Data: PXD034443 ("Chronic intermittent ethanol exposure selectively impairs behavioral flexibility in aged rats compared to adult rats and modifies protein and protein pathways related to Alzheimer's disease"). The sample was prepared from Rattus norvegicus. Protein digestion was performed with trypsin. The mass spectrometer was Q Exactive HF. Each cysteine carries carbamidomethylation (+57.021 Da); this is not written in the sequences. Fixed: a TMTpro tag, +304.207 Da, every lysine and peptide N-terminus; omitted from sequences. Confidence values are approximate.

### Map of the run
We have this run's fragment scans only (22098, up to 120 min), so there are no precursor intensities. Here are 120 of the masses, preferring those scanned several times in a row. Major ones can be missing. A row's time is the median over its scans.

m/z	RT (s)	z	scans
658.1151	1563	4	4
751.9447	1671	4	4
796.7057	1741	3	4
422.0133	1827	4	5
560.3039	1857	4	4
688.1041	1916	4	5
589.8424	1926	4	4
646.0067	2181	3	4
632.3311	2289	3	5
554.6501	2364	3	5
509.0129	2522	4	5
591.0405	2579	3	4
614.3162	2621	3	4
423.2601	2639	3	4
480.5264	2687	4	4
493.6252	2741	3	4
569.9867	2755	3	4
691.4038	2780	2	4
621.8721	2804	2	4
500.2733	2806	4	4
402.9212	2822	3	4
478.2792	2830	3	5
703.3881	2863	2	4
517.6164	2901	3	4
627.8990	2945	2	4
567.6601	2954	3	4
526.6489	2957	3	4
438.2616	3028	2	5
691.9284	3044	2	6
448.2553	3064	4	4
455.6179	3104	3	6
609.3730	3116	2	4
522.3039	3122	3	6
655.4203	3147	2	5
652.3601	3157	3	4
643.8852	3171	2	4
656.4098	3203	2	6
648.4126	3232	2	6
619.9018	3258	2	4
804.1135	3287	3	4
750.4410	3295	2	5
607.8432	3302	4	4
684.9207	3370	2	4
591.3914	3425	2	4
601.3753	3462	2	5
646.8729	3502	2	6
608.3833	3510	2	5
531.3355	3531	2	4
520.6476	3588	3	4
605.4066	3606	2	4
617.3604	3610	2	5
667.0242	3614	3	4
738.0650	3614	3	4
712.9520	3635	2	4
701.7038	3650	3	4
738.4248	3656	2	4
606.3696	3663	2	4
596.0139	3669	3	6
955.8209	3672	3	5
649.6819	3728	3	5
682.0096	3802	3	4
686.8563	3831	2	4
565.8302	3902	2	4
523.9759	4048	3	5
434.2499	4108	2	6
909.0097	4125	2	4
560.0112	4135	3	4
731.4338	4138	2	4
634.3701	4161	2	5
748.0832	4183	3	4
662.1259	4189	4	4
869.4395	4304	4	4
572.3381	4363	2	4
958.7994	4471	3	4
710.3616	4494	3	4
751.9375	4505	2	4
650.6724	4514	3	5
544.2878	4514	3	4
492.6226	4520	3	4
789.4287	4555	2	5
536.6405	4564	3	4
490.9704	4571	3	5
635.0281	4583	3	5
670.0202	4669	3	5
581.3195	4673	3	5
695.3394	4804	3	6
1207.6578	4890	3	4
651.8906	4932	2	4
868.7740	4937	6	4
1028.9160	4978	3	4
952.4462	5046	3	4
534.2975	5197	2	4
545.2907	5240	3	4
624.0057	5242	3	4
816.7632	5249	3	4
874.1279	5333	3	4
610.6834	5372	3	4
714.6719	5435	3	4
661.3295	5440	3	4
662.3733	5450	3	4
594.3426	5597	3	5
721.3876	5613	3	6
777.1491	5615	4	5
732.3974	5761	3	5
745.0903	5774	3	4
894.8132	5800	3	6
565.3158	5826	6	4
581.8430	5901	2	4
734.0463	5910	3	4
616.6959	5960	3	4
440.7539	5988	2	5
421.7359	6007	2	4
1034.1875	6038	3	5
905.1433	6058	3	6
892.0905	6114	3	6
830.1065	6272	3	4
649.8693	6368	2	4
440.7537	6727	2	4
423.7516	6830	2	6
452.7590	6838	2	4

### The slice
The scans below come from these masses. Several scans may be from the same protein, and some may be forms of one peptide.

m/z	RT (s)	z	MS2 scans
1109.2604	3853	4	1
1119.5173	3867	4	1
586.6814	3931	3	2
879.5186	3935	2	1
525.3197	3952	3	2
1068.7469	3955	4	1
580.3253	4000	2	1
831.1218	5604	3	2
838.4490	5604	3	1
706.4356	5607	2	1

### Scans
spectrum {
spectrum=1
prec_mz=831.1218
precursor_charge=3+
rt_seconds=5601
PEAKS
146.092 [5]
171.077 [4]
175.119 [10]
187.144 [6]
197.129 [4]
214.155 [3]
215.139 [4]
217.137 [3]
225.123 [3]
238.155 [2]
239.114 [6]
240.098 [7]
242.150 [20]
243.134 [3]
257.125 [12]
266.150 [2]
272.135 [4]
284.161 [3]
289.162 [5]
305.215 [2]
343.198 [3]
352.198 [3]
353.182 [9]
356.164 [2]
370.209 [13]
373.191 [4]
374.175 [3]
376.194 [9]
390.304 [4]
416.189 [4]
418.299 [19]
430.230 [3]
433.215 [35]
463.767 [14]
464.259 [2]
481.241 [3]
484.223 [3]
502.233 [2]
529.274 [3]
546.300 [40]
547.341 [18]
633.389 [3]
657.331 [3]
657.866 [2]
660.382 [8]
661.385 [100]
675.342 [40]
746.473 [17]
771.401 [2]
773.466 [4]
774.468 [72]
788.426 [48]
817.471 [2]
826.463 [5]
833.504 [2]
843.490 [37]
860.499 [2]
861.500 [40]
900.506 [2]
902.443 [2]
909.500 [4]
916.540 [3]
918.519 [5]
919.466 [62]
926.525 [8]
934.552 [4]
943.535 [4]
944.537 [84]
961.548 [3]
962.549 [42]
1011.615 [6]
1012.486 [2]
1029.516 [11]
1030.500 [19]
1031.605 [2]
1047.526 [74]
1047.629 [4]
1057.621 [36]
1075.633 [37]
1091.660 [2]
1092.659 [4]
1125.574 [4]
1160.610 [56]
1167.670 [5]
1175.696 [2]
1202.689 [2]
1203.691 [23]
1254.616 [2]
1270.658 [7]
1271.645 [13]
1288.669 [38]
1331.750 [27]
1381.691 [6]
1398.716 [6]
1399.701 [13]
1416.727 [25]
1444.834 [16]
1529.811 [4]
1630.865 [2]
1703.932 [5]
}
Peptide call: IENISTLQQLQMLELGSNR
Estimated confidence: high
Protein: Protein phosphatase 1 regulatory subunit 7 (Ppp1r7, Q5HZV9)
Fragment matches: [(661.385, "b3"), (944.537, "b6-18"), (1047.526, "y9"), (774.468, "b4"), (919.466, "y8"), (1160.610, "y10"), (788.426, "y7"), (962.549, "b6"), (675.342, "y6"), (861.500, "b5"), (546.300, "y5"), (1288.669, "y11"), (1075.633, "b7"), (843.490, "b5-18"), (1057.621, "b7-18"), (433.215, "y4"), (1331.750, "b9"), (1416.727, "y12"), (1203.691, "b8"), (242.150, "int. LQ"), (418.299, "b1"), (1030.500, "y9-17"), (547.341, "b2"), (746.473, "a4"), (1444.834, "b10"), (1399.701, "y12-17"), (1271.645, "y11-17"), (370.209, "int. LQQ"), (257.125, "int. QQ"), (1029.516, "y9-18"), (175.119, "y1"), (376.194, "y3"), (1270.658, "y11-18"), (1398.716, "y12-18"), (187.144, "int. TL-28"), (289.162, "y2"), (1703.932, "b12"), (1529.811, "y13"), (416.189, "y4-17"), (215.139, "int. TL"), (197.129, "int. TL-18"), (272.135, "y2-17"), (373.191, "int. LQM"), (934.552, "a6"), (390.304, "a1"), (225.123, "int. LE-18"), (214.155, "int. LQ-28"), (633.389, "a3"), (529.274, "y5-17"), (657.331, "y6-18"), (243.134, "int. LE"), (374.175, "int. MLE"), (343.198, "int. TLQ"), (430.230, "int. STLQ"), (1630.865, "y14"), (902.443, "y8-17"), (833.504, "a5"), (305.215, "intact tag"), (1175.696, "a8"), (502.233, "int. QMLE"), (771.401, "y7-17"), (356.164, "int. MLE-18")]

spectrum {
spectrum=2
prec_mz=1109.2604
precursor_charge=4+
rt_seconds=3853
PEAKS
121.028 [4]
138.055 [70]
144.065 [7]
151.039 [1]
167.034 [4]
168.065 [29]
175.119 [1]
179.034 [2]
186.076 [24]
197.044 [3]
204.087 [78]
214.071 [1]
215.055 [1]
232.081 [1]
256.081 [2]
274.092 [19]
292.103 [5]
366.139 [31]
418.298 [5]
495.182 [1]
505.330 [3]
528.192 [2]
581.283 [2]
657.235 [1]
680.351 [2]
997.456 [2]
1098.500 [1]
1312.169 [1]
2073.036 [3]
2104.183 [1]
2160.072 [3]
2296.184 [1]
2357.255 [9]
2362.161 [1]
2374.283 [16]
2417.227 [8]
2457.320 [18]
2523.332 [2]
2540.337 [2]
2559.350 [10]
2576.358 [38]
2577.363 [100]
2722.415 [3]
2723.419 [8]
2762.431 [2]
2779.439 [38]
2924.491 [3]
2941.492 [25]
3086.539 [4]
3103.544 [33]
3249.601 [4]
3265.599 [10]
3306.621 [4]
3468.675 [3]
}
Peptide call: ISPGKN(+2059.73)ATGMEVGWYR
Estimated confidence: fairly high
Protein: Myelin-oligodendrocyte glycoprotein (Mog, Q63345)
Fragment matches: [(2577.363, "Y1"), (204.087, "HexNAc"), (138.055, "HexNAc fragment"), (366.139, "HexHexNAc"), (168.065, "HexNAc-2H2O"), (186.076, "HexNAc-H2O"), (274.092, "NeuAc-H2O"), (2374.283, "Y0"), (2723.419, "Y1+Fuc"), (144.065, "HexNAc fragment"), (292.103, "NeuAc"), (418.298, "b1"), (505.330, "b2"), (680.351, "y5"), (997.456, "y8"), (528.192, "Hex2HexNAc"), (581.283, "y4"), (175.119, "y1"), (657.235, "HexHexNAcNeuAc"), (1098.500, "y9")]

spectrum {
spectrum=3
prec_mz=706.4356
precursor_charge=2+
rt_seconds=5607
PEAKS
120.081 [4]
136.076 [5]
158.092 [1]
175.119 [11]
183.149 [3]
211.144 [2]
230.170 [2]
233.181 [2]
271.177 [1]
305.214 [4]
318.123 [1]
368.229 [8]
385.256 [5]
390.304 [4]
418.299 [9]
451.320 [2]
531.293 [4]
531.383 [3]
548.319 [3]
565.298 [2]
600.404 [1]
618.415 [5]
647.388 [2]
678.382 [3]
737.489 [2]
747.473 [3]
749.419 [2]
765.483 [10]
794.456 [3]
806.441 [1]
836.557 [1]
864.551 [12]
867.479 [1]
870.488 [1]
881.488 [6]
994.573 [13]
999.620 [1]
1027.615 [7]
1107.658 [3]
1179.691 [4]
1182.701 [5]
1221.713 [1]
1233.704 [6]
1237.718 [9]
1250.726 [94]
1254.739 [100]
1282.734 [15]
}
Peptide call: ILSFVYPIR
Estimated confidence: high
Protein: Arachidonate--CoA ligase (Slc27a4, A6JTS4)
Fragment matches: [(994.573, "y8"), (864.551, "b5"), (175.119, "y1"), (765.483, "b4"), (418.299, "b1"), (368.229, "y3-17"), (1027.615, "b6"), (881.488, "y7"), (136.076, "immonium Y"), (385.256, "y3"), (618.415, "b3"), (120.081, "immonium F"), (305.214, "intact tag"), (390.304, "a1"), (531.293, "y4-17"), (531.383, "b2"), (747.473, "b4-18"), (548.319, "y4"), (794.456, "y6"), (647.388, "y5"), (737.489, "a4"), (600.404, "b3-18"), (158.092, "y1-17"), (271.177, "y2-17"), (836.557, "a5"), (999.620, "a6")]

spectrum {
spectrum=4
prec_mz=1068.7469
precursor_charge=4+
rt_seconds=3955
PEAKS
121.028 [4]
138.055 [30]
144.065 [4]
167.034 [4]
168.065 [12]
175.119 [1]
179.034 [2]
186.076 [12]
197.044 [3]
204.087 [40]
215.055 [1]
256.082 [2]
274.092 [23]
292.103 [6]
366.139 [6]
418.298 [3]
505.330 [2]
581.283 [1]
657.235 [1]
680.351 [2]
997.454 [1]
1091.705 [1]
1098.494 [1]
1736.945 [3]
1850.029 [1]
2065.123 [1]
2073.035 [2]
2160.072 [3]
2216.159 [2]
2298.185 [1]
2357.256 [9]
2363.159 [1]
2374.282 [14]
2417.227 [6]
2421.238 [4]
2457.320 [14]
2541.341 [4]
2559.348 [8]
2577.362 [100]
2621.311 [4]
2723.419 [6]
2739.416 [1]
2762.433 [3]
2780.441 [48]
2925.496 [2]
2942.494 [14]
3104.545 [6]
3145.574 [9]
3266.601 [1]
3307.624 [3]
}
Peptide call: ISPGKN(+1897.68)ATGMEVGWYR
Estimated confidence: fairly high
Protein: Myelin-oligodendrocyte glycoprotein (Mog, Q63345)
Fragment matches: [(2577.362, "Y1"), (2780.441, "Y2"), (204.087, "HexNAc"), (138.055, "HexNAc fragment"), (274.092, "NeuAc-H2O"), (2942.494, "Y3"), (2374.282, "Y0"), (186.076, "HexNAc-H2O"), (168.065, "HexNAc-2H2O"), (366.139, "HexHexNAc"), (2723.419, "Y1+Fuc"), (292.103, "NeuAc"), (3104.545, "Y4"), (144.065, "HexNAc fragment"), (418.298, "b1"), (505.330, "b2"), (680.351, "y5"), (3266.601, "Y5"), (657.235, "HexHexNAcNeuAc"), (581.283, "y4"), (175.119, "y1"), (997.454, "y8"), (1098.494, "y9"), (1091.705, "b5")]

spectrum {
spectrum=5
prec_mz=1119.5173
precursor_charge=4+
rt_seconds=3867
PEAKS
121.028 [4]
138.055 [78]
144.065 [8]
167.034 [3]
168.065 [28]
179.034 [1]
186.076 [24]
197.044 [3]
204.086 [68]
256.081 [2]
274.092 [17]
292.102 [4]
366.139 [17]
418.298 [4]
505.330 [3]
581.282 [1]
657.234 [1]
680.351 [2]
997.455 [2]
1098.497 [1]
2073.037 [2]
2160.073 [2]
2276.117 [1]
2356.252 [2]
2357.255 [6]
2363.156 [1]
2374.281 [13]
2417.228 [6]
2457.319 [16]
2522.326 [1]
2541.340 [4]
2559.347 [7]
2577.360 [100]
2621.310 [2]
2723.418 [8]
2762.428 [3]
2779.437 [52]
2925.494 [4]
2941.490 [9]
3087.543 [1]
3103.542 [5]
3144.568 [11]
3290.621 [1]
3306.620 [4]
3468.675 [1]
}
Peptide call: ISPGKN(+2100.76)ATGMEVGWYR
Estimated confidence: fairly high
Protein: Myelin-oligodendrocyte glycoprotein (Mog, Q63345)
Fragment matches: [(2577.360, "Y1"), (138.055, "HexNAc fragment"), (204.086, "HexNAc"), (168.065, "HexNAc-2H2O"), (186.076, "HexNAc-H2O"), (274.092, "NeuAc-H2O"), (366.139, "HexHexNAc"), (2374.281, "Y0"), (144.065, "HexNAc fragment"), (2723.418, "Y1+Fuc"), (292.102, "NeuAc"), (418.298, "b1"), (505.330, "b2"), (680.351, "y5"), (997.455, "y8"), (581.282, "y4"), (657.234, "HexHexNAcNeuAc"), (1098.497, "y9")]

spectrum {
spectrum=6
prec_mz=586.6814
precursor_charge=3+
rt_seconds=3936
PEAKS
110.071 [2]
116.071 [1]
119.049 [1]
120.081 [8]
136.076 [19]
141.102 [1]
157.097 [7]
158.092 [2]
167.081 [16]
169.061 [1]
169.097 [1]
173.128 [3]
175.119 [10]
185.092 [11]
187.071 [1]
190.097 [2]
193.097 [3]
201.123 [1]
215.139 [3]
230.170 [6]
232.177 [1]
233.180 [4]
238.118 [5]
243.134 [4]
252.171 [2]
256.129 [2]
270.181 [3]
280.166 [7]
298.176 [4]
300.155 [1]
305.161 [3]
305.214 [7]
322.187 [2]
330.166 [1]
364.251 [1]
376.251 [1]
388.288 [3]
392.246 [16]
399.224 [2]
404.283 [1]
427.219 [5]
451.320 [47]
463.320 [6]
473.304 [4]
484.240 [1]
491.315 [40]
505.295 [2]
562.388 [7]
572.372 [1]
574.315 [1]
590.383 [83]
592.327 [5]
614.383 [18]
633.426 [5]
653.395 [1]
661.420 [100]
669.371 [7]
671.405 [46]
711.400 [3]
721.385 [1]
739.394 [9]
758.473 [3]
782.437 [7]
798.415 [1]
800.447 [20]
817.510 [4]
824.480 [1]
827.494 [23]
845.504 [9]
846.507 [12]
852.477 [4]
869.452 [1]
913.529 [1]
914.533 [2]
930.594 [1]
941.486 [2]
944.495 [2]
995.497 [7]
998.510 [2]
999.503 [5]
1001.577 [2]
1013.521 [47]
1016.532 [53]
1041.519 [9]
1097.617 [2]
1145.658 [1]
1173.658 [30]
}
Peptide call: SVVAPSLEGYK
Estimated confidence: high
Protein: Pro-MCH (Pmch, P14200)
Fragment matches: [(661.420, "b4"), (590.383, "b3"), (451.320, "y1"), (671.405, "y3"), (491.315, "b2"), (827.494, "b6-18"), (800.447, "y4"), (136.076, "immonium Y"), (614.383, "y2"), (167.081, "int. PS-18"), (392.246, "b1"), (185.092, "int. PS"), (845.504, "b6"), (280.166, "int. PSL-18"), (782.437, "y4-18"), (562.388, "a3"), (305.214, "intact tag"), (157.097, "int. PS-28"), (463.320, "a2"), (238.118, "int. APS-18"), (633.426, "a4"), (427.219, "int. PSLE"), (298.176, "int. PSL"), (243.134, "int. LE"), (473.304, "b2-18"), (817.510, "a6"), (215.139, "int. LE-28"), (758.473, "b5"), (270.181, "int. VVA"), (173.128, "int. SL-28"), (256.129, "int. APS"), (1097.617, "y7"), (913.529, "y5"), (201.123, "int. SL"), (141.102, "int. AP-28"), (330.166, "int. SLE"), (300.155, "int. LEG"), (187.071, "int. EG"), (169.097, "int. AP"), (169.061, "int. EG-18"), (484.240, "int. PSLEG"), (572.372, "b3-18"), (364.251, "a1"), (653.395, "y3-18")]

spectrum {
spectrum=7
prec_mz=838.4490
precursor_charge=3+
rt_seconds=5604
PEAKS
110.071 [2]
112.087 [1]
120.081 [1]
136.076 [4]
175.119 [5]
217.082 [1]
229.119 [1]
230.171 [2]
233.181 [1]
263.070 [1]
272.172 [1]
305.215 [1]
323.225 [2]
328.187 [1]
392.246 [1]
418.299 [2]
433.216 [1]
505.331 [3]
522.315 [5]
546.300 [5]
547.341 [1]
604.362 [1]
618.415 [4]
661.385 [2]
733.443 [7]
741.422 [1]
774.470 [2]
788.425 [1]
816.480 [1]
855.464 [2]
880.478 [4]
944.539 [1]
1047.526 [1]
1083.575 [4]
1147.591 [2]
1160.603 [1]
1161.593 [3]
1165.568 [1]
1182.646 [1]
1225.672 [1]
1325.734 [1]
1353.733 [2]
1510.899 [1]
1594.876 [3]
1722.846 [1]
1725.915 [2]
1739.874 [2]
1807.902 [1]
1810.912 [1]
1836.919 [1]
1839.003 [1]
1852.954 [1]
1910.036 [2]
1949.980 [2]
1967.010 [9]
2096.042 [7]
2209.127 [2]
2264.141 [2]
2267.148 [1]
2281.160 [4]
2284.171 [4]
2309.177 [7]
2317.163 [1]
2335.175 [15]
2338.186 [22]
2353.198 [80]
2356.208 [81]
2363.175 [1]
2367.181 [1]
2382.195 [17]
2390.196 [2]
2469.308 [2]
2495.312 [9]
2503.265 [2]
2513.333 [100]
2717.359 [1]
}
Peptide call: not identified

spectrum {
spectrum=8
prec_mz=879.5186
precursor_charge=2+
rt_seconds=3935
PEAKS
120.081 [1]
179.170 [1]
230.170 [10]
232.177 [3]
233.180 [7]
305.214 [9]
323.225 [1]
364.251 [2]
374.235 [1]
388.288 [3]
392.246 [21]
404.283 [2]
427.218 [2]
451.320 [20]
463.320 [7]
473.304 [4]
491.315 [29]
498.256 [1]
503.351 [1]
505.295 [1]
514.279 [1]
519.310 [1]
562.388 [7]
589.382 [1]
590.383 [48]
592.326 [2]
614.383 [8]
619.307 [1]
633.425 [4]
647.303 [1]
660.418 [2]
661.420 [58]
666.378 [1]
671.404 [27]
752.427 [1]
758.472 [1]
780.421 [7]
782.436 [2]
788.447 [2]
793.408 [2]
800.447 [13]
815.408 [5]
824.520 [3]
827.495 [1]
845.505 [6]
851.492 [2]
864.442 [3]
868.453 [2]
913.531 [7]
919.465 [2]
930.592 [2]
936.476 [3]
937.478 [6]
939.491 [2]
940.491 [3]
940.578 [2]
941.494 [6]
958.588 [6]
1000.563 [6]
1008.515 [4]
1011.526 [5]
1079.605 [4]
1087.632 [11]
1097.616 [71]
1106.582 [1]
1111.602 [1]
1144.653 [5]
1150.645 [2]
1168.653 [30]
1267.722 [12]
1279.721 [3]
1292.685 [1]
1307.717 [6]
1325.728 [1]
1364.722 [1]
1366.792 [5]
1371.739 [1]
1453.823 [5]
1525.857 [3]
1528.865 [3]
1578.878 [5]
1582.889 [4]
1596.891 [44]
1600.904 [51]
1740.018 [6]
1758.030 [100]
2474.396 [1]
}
Same neutral mass as scan 6, in a different charge state and at about the same time. Shared peaks include that scan's b5, b6, y1, y2, y3, y4, y5 and y7.
Peptide call: SVVAPSLEGYK
Estimated confidence: high
Protein: Pro-MCH (Pmch, P14200)
Fragment matches: [(1758.030, "p"), (1097.616, "y7"), (661.420, "b4"), (590.383, "b3"), (1168.653, "y8"), (491.315, "b2"), (671.404, "y3"), (392.246, "b1"), (451.320, "y1"), (800.447, "y4"), (1267.722, "y9"), (1087.632, "b8"), (305.214, "intact tag"), (614.383, "y2"), (562.388, "a3"), (463.320, "a2"), (913.531, "y5"), (1000.563, "y6"), (845.505, "b6"), (1307.717, "b10"), (958.588, "b7"), (1366.792, "y10"), (1144.653, "b9"), (1079.605, "y7-18"), (473.304, "b2-18"), (633.425, "a4"), (1279.721, "a10"), (364.251, "a1"), (782.436, "y4-18"), (940.578, "b7-18"), (930.592, "a7"), (1150.645, "y8-18"), (427.218, "int. PSLE"), (827.495, "b6-18"), (647.303, "int. PSLEGY"), (758.472, "b5")]

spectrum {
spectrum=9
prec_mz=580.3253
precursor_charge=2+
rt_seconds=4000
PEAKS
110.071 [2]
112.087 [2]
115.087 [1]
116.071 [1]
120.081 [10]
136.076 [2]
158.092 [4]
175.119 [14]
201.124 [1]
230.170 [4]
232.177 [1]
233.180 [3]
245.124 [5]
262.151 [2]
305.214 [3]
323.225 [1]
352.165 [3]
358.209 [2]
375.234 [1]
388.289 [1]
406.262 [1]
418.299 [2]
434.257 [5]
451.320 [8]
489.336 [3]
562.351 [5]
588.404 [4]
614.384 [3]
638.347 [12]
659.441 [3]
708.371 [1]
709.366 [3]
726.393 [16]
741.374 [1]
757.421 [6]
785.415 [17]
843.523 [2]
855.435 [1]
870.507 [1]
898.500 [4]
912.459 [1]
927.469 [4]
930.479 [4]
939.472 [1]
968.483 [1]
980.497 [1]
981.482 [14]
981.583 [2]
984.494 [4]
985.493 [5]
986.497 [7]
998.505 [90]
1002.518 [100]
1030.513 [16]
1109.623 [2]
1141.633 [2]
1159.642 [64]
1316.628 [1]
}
Peptide call: EFGFLSR
Estimated confidence: high
Protein: Adenosine 5'-monophosphoramidase HINT3 (Hint3, Q8K3P7)
Fragment matches: [(1159.642, "p"), (785.415, "b4"), (726.393, "y6"), (175.119, "y1"), (638.347, "b3"), (120.081, "immonium F"), (757.421, "a4"), (245.124, "y2-17"), (434.257, "b1"), (158.092, "y1-17"), (898.500, "b5"), (352.165, "int. FGF"), (305.214, "intact tag"), (709.366, "y6-17"), (262.151, "y2"), (112.087, "immonium R-17"), (358.209, "y3-17"), (406.262, "a1"), (375.234, "y3"), (870.507, "a5")]

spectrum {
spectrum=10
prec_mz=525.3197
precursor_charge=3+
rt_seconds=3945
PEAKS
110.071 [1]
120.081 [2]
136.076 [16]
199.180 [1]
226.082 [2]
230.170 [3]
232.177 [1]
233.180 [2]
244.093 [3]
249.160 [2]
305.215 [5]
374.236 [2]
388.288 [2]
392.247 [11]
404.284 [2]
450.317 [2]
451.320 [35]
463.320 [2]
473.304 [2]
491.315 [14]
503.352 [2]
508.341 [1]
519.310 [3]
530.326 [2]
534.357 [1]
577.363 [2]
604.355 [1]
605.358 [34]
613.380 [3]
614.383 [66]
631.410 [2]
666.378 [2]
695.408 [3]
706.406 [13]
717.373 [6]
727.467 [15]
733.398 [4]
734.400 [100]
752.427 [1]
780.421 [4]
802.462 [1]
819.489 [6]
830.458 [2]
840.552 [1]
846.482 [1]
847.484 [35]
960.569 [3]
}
Peptide call: SVNELIYK
Estimated confidence: high
Protein: Large ribosomal subunit protein uL30 (Rpl7, P05426)
Fragment matches: [(734.400, "b4"), (614.383, "y2"), (451.320, "y1"), (847.484, "b5"), (605.358, "b3"), (136.076, "immonium Y"), (727.467, "y3"), (491.315, "b2"), (706.406, "a4"), (392.247, "b1"), (819.489, "a5"), (717.373, "b4-17"), (305.215, "intact tag"), (244.093, "int. NE"), (960.569, "b6"), (473.304, "b2-18"), (463.320, "a2"), (226.082, "int. NE-18"), (577.363, "a3"), (830.458, "b5-17"), (840.552, "y4")]

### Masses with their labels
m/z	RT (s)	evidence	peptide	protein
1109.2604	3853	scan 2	ISPGKN(+2059.73)ATGMEVGWYR	Mog
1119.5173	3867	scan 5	ISPGKN(+2100.76)ATGMEVGWYR	Mog
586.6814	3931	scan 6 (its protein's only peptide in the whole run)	SVVAPSLEGYK	Pmch (rests on one peptide)
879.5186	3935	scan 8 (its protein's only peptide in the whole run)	SVVAPSLEGYK	Pmch (rests on one peptide)
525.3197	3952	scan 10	SVNELIYK	Rpl7
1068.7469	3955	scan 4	ISPGKN(+1897.68)ATGMEVGWYR	Mog
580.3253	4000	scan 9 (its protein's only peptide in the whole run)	EFGFLSR	Hint3 (rests on one peptide)
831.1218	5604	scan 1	IENISTLQQLQMLELGSNR	Ppp1r7
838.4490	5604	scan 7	unknown	-
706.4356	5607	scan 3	ILSFVYPIR	Slc27a4